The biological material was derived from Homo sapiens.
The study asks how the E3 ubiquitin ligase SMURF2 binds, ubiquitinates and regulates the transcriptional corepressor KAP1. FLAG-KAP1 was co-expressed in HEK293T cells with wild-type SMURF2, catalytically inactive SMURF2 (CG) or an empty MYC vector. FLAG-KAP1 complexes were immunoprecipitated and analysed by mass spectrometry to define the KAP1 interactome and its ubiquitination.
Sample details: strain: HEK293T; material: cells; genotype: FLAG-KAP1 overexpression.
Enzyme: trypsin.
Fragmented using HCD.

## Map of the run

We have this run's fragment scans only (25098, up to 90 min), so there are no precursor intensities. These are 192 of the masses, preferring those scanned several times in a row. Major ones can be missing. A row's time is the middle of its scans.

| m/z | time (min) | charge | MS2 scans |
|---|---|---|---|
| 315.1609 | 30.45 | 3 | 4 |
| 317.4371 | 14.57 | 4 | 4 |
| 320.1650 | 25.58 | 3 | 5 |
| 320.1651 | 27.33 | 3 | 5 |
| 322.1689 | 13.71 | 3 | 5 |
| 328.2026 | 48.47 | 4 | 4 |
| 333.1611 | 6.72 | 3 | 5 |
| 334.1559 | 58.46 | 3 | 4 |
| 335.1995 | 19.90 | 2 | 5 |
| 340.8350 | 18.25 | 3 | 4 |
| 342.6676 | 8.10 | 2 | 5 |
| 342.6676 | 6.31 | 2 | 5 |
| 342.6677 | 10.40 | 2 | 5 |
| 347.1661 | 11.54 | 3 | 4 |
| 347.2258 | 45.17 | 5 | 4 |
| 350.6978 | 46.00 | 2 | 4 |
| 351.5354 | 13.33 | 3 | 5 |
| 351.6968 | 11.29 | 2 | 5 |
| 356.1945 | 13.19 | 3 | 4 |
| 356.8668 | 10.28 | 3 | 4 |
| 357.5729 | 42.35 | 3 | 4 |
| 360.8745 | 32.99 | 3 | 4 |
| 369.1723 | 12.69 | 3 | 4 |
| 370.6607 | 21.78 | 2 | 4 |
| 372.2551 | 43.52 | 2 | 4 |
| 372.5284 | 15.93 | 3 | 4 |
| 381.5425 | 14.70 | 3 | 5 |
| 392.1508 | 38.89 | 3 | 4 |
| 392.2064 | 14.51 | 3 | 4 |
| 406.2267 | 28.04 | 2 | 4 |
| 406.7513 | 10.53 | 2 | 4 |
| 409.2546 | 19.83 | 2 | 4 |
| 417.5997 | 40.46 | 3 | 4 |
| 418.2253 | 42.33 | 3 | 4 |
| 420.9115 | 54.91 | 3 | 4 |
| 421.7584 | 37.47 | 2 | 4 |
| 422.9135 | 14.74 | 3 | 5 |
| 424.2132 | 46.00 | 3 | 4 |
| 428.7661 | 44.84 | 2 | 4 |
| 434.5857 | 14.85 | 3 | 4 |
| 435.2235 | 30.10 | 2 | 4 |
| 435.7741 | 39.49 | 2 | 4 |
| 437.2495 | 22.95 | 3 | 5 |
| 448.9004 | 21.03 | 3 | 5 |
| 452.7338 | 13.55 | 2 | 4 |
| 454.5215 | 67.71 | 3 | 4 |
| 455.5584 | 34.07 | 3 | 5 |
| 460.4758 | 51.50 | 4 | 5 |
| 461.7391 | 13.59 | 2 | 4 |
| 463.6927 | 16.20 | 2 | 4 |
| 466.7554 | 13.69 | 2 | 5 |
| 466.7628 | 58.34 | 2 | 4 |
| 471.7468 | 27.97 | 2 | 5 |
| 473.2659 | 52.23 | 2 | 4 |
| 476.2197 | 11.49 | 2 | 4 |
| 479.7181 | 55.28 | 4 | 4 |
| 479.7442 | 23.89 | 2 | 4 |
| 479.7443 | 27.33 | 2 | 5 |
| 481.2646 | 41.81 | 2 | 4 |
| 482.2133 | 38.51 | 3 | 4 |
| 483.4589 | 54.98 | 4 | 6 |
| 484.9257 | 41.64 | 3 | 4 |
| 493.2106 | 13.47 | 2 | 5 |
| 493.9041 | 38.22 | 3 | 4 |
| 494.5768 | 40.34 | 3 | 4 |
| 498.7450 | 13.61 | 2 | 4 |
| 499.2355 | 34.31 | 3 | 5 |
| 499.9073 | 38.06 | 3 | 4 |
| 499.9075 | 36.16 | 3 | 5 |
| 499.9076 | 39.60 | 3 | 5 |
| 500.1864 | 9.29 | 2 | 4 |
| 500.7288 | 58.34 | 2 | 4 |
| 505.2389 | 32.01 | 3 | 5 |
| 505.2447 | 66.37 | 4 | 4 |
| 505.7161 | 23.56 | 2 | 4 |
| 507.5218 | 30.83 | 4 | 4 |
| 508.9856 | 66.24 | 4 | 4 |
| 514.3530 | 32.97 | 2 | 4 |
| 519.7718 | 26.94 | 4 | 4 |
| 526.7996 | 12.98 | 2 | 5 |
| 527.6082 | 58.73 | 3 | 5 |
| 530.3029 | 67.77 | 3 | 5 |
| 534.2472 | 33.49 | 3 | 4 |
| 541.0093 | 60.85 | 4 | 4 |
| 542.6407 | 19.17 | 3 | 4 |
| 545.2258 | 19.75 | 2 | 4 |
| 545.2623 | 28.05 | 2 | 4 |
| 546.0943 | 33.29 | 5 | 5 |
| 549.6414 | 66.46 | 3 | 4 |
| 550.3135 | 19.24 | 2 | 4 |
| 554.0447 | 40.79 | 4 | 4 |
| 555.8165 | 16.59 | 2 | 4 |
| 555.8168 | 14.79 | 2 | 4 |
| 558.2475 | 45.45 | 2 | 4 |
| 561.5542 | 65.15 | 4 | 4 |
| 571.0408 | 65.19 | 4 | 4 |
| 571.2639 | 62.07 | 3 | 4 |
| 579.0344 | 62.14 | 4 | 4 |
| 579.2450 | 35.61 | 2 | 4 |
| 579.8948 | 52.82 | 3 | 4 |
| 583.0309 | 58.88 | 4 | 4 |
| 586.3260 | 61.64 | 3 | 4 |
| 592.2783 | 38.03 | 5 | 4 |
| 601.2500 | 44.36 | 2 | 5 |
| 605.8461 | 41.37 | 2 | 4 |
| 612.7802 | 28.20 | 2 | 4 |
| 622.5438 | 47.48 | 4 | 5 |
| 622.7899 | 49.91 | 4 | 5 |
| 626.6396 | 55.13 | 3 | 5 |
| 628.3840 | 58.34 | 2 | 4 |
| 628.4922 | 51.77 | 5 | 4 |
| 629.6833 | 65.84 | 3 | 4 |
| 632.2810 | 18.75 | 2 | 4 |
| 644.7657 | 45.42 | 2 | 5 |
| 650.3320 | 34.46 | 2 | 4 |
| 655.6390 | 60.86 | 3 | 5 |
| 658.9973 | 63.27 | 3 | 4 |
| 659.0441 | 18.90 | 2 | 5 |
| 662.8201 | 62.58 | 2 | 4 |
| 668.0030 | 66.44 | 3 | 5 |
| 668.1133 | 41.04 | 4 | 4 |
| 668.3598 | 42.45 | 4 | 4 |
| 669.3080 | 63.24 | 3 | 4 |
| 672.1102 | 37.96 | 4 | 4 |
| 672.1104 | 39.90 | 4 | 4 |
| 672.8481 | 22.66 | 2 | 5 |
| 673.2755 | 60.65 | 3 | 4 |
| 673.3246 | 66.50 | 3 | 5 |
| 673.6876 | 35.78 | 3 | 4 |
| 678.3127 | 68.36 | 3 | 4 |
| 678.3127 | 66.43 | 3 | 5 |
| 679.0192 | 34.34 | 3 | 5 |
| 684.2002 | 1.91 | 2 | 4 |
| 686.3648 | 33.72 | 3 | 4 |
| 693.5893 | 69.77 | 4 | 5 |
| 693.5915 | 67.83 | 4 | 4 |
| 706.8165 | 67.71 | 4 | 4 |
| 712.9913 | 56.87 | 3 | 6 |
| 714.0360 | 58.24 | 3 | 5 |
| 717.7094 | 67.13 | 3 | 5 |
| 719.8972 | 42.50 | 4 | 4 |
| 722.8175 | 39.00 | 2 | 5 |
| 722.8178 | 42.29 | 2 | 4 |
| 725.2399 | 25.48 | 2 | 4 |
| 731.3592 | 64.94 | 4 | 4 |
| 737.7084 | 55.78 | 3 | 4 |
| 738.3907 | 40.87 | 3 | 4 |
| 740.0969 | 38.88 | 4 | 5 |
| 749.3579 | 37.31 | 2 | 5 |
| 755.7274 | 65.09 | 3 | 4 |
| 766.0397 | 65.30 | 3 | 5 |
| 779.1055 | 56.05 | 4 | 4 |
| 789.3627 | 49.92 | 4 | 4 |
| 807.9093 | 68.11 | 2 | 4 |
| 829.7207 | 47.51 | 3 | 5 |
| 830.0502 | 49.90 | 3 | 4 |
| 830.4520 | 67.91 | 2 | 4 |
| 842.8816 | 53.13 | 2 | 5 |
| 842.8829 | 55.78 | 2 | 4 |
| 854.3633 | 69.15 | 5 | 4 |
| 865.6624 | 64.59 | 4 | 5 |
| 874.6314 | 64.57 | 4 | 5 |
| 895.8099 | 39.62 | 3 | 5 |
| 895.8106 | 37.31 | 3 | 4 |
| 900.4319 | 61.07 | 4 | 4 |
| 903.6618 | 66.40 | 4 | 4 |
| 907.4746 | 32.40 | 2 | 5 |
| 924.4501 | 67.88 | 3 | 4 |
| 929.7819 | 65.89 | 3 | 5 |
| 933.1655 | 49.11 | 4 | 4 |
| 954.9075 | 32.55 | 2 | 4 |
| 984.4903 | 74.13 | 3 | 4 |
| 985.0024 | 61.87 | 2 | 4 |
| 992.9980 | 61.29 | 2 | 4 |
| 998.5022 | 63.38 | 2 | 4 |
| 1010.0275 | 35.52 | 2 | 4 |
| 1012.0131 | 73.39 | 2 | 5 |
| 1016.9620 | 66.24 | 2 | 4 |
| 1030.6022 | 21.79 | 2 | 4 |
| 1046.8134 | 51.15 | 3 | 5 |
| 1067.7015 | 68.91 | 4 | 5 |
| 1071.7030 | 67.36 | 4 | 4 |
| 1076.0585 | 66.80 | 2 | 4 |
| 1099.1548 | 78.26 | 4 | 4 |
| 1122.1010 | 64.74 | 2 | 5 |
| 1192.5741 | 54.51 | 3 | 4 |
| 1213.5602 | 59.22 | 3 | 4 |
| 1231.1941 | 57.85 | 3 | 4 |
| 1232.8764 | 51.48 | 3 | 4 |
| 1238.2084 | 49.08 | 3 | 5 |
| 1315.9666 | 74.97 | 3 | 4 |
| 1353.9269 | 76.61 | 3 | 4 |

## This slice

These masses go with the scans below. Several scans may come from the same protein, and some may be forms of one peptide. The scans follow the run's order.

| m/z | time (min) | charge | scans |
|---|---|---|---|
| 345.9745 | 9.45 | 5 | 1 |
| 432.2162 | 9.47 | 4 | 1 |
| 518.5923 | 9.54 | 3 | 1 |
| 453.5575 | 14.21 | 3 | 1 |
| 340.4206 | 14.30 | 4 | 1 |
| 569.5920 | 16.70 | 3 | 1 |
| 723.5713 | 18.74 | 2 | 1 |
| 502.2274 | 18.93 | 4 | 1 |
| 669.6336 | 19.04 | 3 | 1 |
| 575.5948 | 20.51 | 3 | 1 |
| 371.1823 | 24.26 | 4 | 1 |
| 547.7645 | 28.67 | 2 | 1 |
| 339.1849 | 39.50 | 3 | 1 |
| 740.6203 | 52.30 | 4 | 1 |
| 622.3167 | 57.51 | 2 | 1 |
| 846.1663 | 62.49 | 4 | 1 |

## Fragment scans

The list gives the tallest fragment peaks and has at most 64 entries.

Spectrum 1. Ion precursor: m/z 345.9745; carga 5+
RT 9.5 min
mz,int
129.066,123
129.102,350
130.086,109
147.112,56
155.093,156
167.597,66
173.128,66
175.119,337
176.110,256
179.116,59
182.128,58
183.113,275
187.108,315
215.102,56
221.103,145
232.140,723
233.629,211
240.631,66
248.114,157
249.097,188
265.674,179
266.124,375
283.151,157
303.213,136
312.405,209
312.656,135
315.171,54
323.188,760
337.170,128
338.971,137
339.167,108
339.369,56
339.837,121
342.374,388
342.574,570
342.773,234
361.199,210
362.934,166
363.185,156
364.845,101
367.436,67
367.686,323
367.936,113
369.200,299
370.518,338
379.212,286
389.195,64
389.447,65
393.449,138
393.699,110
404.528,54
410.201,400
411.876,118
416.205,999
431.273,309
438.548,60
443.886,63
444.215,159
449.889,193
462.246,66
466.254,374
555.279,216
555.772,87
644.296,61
Peak labels: 175.12 y1, 232.14 y2, 233.63 y4++, 240.63 b4++, 248.11 b2-H2O, 249.10 b2-NH3, 266.12 b2, 342.37 p-H2O^5, 342.57 p-NH3^5, 342.77 p-NH3^5 iso1, 361.20 b3-H2O, 369.20 y3, 370.52 y9+++, 379.21 b3, 416.21 y10+++, 449.89 y11+++, 462.25 b4-H2O, 466.25 y4, 555.28 y9++
Assignment: HQITHTREEQPHGR, strong, 90%
From: Zinc finger protein 8 (ZNF8, P17098)

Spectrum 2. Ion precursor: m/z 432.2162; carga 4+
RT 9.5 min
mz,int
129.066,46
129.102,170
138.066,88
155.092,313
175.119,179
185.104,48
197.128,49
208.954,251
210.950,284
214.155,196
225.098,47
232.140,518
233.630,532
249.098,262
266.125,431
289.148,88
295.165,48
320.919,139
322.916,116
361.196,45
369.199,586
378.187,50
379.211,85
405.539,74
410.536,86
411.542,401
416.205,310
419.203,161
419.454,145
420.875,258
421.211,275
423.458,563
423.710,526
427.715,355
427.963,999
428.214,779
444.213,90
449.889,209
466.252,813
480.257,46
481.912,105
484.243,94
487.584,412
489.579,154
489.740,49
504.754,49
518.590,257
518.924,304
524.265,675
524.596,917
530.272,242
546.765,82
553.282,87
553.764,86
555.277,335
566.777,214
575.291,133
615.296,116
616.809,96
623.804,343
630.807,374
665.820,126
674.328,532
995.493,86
Same neutral mass as scan 1, in a different charge state and at about the same time. The peaks in common include scan 1's y1, y2, y3, y4, y4++, y9++, y10+++ and y11+++.
Peak labels: 175.12 y1, 185.10 y3++, 232.14 y2, 233.63 y4++, 249.10 b2-NH3, 266.13 b2, 289.15 y5-NH3++, 361.20 b3-H2O, 369.20 y3, 378.19 b9+++, 379.21 b3, 416.21 y10+++, 420.88 b10+++, 421.21 b10+++ iso1, 427.72 p-H2O++++, 427.96 p-NH3++++, 428.21 p-NH3++++ iso1, 449.89 y11+++, 466.25 y4, 480.26 b4, 487.58 y12+++, 504.75 y8++, 530.27 y13+++, 546.77 y9-NH3++, 555.28 y9++, 566.78 b9++, 615.30 y10-NH3++, 623.80 y10++, 630.81 b10++, 665.82 y11-NH3++, 674.33 y11++
Assignment: HQITHTREEQPHGR, strong, 90%
From: Zinc finger protein 8 (ZNF8, P17098)

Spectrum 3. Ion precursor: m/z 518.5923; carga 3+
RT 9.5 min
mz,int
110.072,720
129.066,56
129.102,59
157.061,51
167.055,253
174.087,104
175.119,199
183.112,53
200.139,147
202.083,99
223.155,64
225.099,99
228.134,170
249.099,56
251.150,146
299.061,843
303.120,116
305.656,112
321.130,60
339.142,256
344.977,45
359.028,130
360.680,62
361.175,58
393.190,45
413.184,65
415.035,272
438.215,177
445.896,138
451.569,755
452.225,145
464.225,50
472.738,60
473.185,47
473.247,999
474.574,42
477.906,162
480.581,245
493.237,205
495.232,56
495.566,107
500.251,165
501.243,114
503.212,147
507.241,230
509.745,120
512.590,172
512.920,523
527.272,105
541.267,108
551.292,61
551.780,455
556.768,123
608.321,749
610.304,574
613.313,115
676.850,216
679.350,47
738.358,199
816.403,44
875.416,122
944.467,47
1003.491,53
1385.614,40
Peak labels: 110.07 imm H, 174.09 a2, 175.12 y1, 200.14 internal-VQ-CO, 202.08 b2, 223.16 internal-HL-CO, 225.10 internal-SH, 228.13 internal-VQ, 251.15 internal-HL, 305.66 y5++, 321.13 b3-H2O, 339.14 b3, 360.68 y6-H2O++, 361.18 y6-NH3++, 438.22 y7++, 451.57 y11+++, 452.23 b4, 464.23 b8-NH3++, 472.74 b8++, 473.25 y4, 480.58 y12+++, 493.24 y8-H2O++, 512.59 p-H2O+++, 512.92 p-NH3+++, 541.27 b9++, 551.29 b5, 551.78 y9++, 608.32 y10++, 610.30 y5, 676.85 y11++, 679.35 b6, 738.36 y6, 816.40 b7, 875.42 y7, 944.47 b8, 1003.49 y8
Assignment: NSHLVQHQHPNSR, very strong, 99%
From: Zinc finger protein 8 (ZNF8, P17098)

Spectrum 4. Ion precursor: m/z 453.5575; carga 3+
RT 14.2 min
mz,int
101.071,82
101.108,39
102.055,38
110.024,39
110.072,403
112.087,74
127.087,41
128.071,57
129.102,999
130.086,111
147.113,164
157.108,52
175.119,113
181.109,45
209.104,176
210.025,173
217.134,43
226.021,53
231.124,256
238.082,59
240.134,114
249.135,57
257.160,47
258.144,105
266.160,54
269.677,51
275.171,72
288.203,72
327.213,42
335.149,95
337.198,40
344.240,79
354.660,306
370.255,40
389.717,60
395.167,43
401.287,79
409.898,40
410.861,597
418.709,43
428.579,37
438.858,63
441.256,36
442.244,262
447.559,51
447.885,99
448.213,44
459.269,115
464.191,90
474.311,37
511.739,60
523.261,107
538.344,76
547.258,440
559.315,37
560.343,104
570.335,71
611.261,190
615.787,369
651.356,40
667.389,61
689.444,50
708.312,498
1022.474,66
Peak labels: 101.11 a1, 102.06 imm E, 110.07 imm H, 112.09 imm R-NH3, 157.11 y1-H2O, 175.12 y1, 249.14 b2-NH3, 266.16 b2, 335.15 y2, 337.20 b3, 354.66 y5++, 395.17 internal-HAGE, 410.86 y10+++, 418.71 y6++, 447.56 p-H2O+++, 447.89 p-NH3+++, 464.19 y3, 511.74 y8++, 523.26 b5, 547.26 y9++, 611.26 y4, 615.79 y10++, 651.36 b6, 708.31 y5, 1022.47 y8
Assignment: KHAGEKPFEC(+57.02)R, very strong, 99%
From: Zinc finger protein 8 (ZNF8, P17098)

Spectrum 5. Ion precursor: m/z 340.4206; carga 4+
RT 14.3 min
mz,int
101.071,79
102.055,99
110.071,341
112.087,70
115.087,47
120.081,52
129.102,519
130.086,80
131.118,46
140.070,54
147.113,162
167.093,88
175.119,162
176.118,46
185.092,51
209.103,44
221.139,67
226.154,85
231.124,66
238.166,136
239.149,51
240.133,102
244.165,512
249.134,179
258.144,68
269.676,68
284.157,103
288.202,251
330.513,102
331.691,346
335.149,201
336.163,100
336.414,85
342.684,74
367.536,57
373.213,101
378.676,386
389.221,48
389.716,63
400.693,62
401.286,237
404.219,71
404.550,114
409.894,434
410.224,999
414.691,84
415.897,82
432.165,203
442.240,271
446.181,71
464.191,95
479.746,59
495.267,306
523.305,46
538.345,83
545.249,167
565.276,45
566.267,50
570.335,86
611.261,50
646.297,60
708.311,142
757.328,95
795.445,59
The same neutral mass as scan 4, in a different charge state and at about the same time. Recurring here: that scan's y1, y2, y3, y4 and y5.
Peak labels: 102.06 imm E, 110.07 imm H, 112.09 imm R-NH3, 120.08 imm F, 175.12 y1, 238.17 a2, 249.13 b2-NH3, 335.15 y2, 336.16 p-NH3++++, 336.41 p-NH3++++ iso1, 446.18 y3-H2O, 464.19 y3, 611.26 y4, 708.31 y5
Assignment: KHAGEKPFEC(+57.02)R, very strong, 99%
From: Zinc finger protein 8 (ZNF8, P17098)

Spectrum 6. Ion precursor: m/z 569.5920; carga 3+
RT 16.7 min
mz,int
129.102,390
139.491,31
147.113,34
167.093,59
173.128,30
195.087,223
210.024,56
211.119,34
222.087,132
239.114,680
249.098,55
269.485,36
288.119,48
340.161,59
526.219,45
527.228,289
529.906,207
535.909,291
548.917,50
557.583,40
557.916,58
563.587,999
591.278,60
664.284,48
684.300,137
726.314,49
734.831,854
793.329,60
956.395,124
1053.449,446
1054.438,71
Peak labels: 129.10 y1-H2O, 147.11 y1, 211.12 a2, 239.11 b2, 288.12 internal-TGE, 340.16 b3, 527.23 y9++, 535.91 y14+++, 563.59 p-H2O+++, 591.28 y10++, 684.30 y12++, 726.31 y13-NH3++, 734.83 y13++, 793.33 y7, 956.40 y8, 1053.45 y9
Assignment: THTGEKPYT(-18.01)C(+57.02)SVC(+57.02)GK, weak, 50%; or THTGEKPYTC(+57.02)S(-18.01)VC(+57.02)GK, weak, 40%
The fragments leave the site open.
From: Zinc finger protein 8 (ZNF8, P17098)

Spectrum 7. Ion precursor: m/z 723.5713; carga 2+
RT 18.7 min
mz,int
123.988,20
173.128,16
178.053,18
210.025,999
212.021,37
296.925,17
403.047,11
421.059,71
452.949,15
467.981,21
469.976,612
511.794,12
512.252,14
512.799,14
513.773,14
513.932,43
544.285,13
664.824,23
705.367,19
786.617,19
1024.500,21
Peak labels: none made
Assignment: no reliable match

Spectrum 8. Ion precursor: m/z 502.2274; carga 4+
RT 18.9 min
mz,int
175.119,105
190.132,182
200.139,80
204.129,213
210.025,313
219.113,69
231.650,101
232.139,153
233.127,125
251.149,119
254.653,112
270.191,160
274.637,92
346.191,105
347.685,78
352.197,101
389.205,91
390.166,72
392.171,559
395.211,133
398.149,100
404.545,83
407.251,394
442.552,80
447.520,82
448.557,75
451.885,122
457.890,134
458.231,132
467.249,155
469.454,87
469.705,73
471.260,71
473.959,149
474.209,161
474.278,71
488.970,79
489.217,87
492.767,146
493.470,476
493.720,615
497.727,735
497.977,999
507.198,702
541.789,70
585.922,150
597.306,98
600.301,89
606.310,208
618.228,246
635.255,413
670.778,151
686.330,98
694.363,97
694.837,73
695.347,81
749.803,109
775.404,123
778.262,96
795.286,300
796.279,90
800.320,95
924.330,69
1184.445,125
Peak labels: 175.12 y1, 204.13 b3++, 232.14 y2, 251.15 internal-IH, 254.65 b4++, 270.19 b2, 347.69 b6++, 352.20 internal-IHT, 390.17 internal-PYE, 392.17 y3, 398.15 y6++, 404.55 b10+++, 407.25 b3, 457.89 b11+++, 497.73 p-H2O++++, 497.98 p-NH3++++, 507.20 y4, 541.79 b9++, 597.31 b10-H2O++, 606.31 b10++, 618.23 y5-NH3, 635.26 y5, 686.33 b11++, 694.36 b6, 749.80 y12++, 778.26 y6-NH3, 795.29 y6, 800.32 y13++, 924.33 y7, 1184.45 y9
Assignment: RIHTGEKPYEC(+57.02)QDC(+57.02)GR, very strong, 99%
From: Zinc finger protein 8 (ZNF8, P17098)

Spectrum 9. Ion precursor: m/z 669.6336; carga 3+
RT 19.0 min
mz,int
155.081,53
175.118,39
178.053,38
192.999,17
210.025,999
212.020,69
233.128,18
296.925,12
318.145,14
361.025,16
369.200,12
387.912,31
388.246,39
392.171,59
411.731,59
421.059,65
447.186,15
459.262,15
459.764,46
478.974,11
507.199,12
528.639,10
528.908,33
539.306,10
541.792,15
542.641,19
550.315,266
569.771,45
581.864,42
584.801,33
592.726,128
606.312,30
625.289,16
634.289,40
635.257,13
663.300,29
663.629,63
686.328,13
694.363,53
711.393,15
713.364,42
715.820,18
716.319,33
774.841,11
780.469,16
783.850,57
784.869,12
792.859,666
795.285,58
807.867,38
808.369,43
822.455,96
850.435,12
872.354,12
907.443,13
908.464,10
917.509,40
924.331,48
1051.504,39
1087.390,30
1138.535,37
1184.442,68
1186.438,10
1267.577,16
Peak labels: 175.12 y1, 392.17 y3, 411.73 b7++, 507.20 y4, 541.79 b9++, 592.73 y9++, 606.31 b10++, 635.26 y5, 663.30 p-H2O+++, 663.63 p-NH3+++, 686.33 b11++, 694.36 b6, 795.29 y6, 807.87 b13++, 808.37 b13++ iso1, 822.46 b7, 924.33 y7, 1087.39 y8, 1184.44 y9
Assignment: RIHTGEKPYEC(+57.02)QDC(+57.02)GR selected as M+1, strong, 90%
From: Zinc finger protein 8 (ZNF8, P17098)

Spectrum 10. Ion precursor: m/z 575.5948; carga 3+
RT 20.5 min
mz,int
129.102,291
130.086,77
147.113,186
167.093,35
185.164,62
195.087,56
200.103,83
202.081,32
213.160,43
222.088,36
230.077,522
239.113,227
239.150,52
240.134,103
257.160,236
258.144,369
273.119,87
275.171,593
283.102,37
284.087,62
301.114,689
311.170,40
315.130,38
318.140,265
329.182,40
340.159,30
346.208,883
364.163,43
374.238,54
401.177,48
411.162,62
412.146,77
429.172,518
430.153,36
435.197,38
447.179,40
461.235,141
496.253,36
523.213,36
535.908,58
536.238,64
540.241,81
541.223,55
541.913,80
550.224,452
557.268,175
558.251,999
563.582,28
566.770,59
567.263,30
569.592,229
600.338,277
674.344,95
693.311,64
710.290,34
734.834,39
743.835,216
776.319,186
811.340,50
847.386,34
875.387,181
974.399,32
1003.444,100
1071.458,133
Peak labels: 129.10 y1-H2O, 130.09 y1-NH3, 147.11 y1, 239.11 b2, 340.16 b3, 364.16 y3, 536.24 y9++, 541.91 y14+++, 569.59 p-H2O+++, 693.31 y12++, 710.29 y6, 734.83 y13-H2O++, 743.84 y13++, 811.34 y7, 974.40 y8, 1071.46 y9
Assignment: THTGEKPYTC(+57.02)SVC(+57.02)GK, strong, 90%
From: Zinc finger protein 8 (ZNF8, P17098)
Further peaks fit a co-eluting peptide: RYDDPEVQK/2 at m/z 575.28, with 275.17 y2, 374.24 y3, 435.20 b3, 550.22 b4, 776.32 b6, 875.39 b7, 1003.44 b8

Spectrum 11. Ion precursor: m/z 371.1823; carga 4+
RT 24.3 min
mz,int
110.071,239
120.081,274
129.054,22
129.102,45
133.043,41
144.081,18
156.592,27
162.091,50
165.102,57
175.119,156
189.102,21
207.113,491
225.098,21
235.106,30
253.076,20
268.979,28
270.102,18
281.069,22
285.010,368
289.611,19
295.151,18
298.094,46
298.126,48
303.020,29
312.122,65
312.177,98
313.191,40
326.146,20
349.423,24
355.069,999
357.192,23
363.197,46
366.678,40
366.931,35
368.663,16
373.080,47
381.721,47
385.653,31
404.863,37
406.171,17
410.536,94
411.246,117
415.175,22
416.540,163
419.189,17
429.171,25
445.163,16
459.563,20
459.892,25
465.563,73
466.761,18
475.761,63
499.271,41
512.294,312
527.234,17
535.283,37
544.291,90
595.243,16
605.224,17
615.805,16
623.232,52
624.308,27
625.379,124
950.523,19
Peak labels: 110.07 imm H, 120.08 imm F, 133.04 imm C(cam), 156.59 y2++, 175.12 y1, 207.11 a2, 225.10 internal-HS, 235.11 b2, 270.10 internal-C(+57.02)H-CO, 295.15 y2-NH3, 298.09 internal-C(+57.02)H, 312.18 y2, 313.19 y5++, 326.15 internal-HST, 349.42 y11++++, 363.20 y9+++, 366.68 p-H2O++++, 366.93 p-H2O++++ iso1, 381.72 y6++, 411.25 y3, 416.54 y10+++, 429.17 b7++, 445.16 internal-FC(+57.02)H, 465.56 y11+++, 466.76 y8-H2O++, 475.76 y8++, 512.29 y4, 527.23 b9-H2O++, 535.28 y9-H2O++, 544.29 y9++, 624.31 y10++, 625.38 y5, 950.52 y8
Assignment: SFC(+57.02)HSTHLTVHR, very strong, 99%
From: Zinc finger protein 8 (ZNF8, P17098)

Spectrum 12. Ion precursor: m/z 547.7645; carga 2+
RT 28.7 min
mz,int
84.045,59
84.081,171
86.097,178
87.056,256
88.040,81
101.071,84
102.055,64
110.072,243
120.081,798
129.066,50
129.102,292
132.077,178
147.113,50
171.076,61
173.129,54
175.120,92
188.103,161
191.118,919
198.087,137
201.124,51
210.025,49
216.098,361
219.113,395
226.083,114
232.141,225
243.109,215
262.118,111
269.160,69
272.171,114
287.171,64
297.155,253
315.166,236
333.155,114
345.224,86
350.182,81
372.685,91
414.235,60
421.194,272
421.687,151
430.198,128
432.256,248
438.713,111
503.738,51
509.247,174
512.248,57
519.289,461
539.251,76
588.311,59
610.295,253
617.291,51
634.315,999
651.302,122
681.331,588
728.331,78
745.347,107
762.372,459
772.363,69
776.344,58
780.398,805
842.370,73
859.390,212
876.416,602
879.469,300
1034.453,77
Peak labels: 84.05 imm Q-NH3, 86.10 imm L/I, 87.06 imm N, 101.07 imm Q, 120.08 imm F, 173.13 internal-SL-CO, 175.12 y1, 191.12 a2, 201.12 internal-SL, 219.11 b2, 232.14 y2, 243.11 internal-NQ, 262.12 internal-FN, 333.16 b3, 345.22 y3, 372.69 y7-H2O++, 430.20 y8-NH3++, 432.26 y4, 438.71 y8++, 503.74 y9-NH3++, 512.25 y9++, 519.29 y5, 539.25 p-NH3++, 617.29 y6-NH3, 634.32 y6, 745.35 y7-NH3, 762.37 y7, 859.39 y8-NH3, 876.42 y8
Assignment: AFNQN(+0.98)SSLGR, very strong, 99%
From: Zinc finger protein 8 (ZNF8, P17098)

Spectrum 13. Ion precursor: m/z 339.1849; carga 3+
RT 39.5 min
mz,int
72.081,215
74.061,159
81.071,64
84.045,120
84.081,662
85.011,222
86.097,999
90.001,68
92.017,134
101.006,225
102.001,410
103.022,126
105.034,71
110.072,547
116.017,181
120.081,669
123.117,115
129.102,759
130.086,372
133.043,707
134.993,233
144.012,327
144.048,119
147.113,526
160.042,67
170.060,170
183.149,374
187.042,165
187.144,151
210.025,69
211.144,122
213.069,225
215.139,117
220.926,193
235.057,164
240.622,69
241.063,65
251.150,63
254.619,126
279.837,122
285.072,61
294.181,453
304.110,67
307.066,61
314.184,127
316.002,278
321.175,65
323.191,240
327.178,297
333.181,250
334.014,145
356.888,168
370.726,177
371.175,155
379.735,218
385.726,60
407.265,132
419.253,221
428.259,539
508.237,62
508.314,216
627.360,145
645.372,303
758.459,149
Peak labels: 74.06 y1++, 84.08 imm K-NH3, 86.10 imm L/I, 110.07 imm H, 120.08 imm F, 129.10 y1-H2O, 130.09 y1-NH3, 133.04 a1, 147.11 y1, 183.15 internal-PL-CO, 187.14 internal-TI-CO, 211.14 internal-PL, 215.14 internal-TI, 251.15 internal-LH, 254.62 b4++, 294.18 y2, 314.18 y5-H2O++, 323.19 y5++, 333.18 p-H2O+++, 370.73 y6-H2O++, 371.18 b3, 379.74 y6++, 407.27 y3, 419.25 y7-H2O++, 428.26 y7++, 508.24 b4, 508.31 y4, 627.36 y5-H2O, 645.37 y5, 758.46 y6
Assignment: C(+57.02)PLHTIFK, very strong, 99%
From: 6-phosphofructo-2-kinase/fructose-2,6-bisphosphatase 2 (PFKFB2, O60825)

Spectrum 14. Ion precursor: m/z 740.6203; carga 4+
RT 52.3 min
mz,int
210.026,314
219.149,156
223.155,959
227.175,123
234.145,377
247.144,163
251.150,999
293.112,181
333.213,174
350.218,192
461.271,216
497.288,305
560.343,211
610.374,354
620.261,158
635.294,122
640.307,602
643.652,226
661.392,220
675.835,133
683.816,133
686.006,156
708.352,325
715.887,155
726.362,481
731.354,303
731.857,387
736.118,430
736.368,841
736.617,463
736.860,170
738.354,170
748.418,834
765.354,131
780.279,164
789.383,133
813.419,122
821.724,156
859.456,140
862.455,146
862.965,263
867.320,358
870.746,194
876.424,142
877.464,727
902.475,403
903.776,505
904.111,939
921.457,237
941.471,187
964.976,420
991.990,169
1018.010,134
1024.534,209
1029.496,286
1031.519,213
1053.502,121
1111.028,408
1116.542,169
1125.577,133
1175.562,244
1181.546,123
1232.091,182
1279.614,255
Peak labels: 219.15 internal-VF-CO, 223.16 a2, 234.15 y2, 247.14 internal-VF, 251.15 b2, 293.11 internal-EY, 333.21 y3, 350.22 b3, 461.27 y4, 497.29 b4, 560.34 y5, 610.37 b5, 643.65 y17+++, 661.39 y6, 731.86 b12++, 736.12 p-H2O++++, 736.37 p-NH3++++, 736.62 p-NH3++++ iso1, 748.42 y7, 813.42 y14++, 821.72 y21+++, 859.46 y8-H2O, 870.75 y22+++, 876.42 b22+++, 877.46 y8, 902.48 b7, 903.78 y23+++, 904.11 y23+++ iso1, 921.46 y16++, 941.47 y24+++, 964.98 y17++, 1024.53 y9, 1029.50 y18++, 1031.52 b8, 1111.03 y19++, 1125.58 y10, 1232.09 y21++
Assignment: HIVFLEYESSEKEKDTFESTVQVSK, very strong, 99%
From: Phosphatidylinositol-3,5-bisphosphate 3-phosphatase MTMR14 (MTMR14, Q8NCE2)

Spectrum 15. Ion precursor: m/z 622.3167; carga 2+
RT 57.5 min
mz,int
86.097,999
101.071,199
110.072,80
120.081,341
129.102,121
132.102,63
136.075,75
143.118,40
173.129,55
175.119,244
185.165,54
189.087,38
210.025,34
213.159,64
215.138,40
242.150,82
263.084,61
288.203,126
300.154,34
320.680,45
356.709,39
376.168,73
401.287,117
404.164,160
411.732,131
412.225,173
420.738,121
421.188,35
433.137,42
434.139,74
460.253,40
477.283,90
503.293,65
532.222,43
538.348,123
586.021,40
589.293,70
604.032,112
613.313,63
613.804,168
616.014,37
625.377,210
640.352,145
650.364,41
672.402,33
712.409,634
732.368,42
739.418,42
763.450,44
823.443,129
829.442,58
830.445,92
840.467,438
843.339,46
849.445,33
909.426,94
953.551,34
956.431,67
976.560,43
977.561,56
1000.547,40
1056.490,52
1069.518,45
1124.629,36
Peak labels: 86.10 imm L/I, 101.07 imm Q, 110.07 imm H, 120.08 imm F, 175.12 y1, 242.15 internal-IQ, 263.08 a2, 288.20 y2, 356.71 y6++, 376.17 a3, 401.29 y3, 404.16 b3, 411.73 y7-H2O++, 412.23 y7-NH3++, 420.74 y7++, 477.28 y8++, 532.22 b4, 538.35 y4, 613.31 p-H2O++, 613.80 p-NH3++, 625.38 y5, 712.41 y6, 823.44 y7-NH3, 840.47 y7, 843.34 b7, 953.55 y8, 956.43 b8, 1069.52 b9
Assignment: C(+39.99)FIQSSHLIR, moderate, 75%
From: Zinc finger protein 8 (ZNF8, P17098), if the peptide is right

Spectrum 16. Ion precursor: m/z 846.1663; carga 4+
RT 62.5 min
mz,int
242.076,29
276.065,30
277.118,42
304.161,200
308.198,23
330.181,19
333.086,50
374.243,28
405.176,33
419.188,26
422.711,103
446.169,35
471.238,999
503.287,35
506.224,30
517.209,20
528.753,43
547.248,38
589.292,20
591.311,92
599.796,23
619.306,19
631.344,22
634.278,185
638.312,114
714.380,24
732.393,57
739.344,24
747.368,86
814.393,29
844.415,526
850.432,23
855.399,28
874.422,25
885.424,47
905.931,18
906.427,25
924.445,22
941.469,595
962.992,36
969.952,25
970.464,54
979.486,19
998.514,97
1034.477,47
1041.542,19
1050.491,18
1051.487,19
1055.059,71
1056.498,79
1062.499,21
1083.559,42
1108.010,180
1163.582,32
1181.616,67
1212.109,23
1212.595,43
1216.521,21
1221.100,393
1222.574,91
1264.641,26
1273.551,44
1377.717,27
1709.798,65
Peak labels: 276.07 internal-C(+57.02)D, 277.12 internal-FE, 304.16 y2, 308.20 internal-PPL, 333.09 internal-GC(+57.02)D, 374.24 b3, 405.18 internal-FEQ, 419.19 y3, 422.71 y7++, 446.17 internal-LGC(+57.02)D, 471.24 y8++, 503.29 b4, 506.22 internal-FEQT, 528.75 y9++, 547.25 y4, 631.34 b5, 634.28 y5, 638.31 internal-PPLSQD, 714.38 b6-H2O, 732.39 b6, 747.37 y6, 814.39 b21+++, 844.42 y7, 924.45 y8-NH3, 941.47 y8, 962.99 b16++, 998.51 b17++, 1055.06 b18++, 1056.50 y9, 1083.56 b19++, 1163.58 b20++, 1212.60 b21-NH3++, 1216.52 y10, 1221.10 b21++, 1273.55 y11
Assignment: LIFEQTPALTKHEWTEALGC(+57.02)DPPLSQDER, very strong, 99%
From: Zinc finger protein 8 (ZNF8, P17098)

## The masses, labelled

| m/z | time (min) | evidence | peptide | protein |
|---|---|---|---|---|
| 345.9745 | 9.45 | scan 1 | HQITHTREEQPHGR | ZNF8 |
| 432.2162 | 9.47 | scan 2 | HQITHTREEQPHGR | ZNF8 |
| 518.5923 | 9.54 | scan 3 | NSHLVQHQHPNSR | ZNF8 |
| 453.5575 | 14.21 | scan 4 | KHAGEKPFEC(+57.02)R | ZNF8 |
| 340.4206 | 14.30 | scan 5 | KHAGEKPFEC(+57.02)R | ZNF8 |
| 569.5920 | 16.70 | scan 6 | THTGEKPYT(-18.01)C(+57.02)SVC(+57.02)GK (site uncertain) | ZNF8 |
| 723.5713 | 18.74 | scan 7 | unknown | - |
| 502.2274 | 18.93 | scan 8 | RIHTGEKPYEC(+57.02)QDC(+57.02)GR | ZNF8 |
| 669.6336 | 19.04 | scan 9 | RIHTGEKPYEC(+57.02)QDC(+57.02)GR selected as M+1 | ZNF8 |
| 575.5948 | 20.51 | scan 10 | THTGEKPYTC(+57.02)SVC(+57.02)GK | ZNF8 |
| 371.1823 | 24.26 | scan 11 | SFC(+57.02)HSTHLTVHR | ZNF8 |
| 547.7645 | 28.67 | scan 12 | AFNQN(+0.98)SSLGR | ZNF8 |
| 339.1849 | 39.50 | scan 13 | C(+57.02)PLHTIFK | PFKFB2 |
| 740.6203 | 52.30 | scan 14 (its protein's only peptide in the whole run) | HIVFLEYESSEKEKDTFESTVQVSK | MTMR14 (rests on one peptide) |
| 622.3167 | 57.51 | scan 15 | C(+39.99)FIQSSHLIR (uncertain) | ZNF8, if the peptide is right |
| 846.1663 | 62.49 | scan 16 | LIFEQTPALTKHEWTEALGC(+57.02)DPPLSQDER | ZNF8 |

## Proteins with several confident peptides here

- Scans 1, 2, 3, 4, 5, 6, 8, 9, 10, 11, 12 and 16: 8 peptides of Zinc finger protein 8 (ZNF8, P17098). These scans cover residues 321-358, 362-376, 418-428, 431-459, 485-498 and 509-521 of its 575 residues. Scan 15 may belong here too.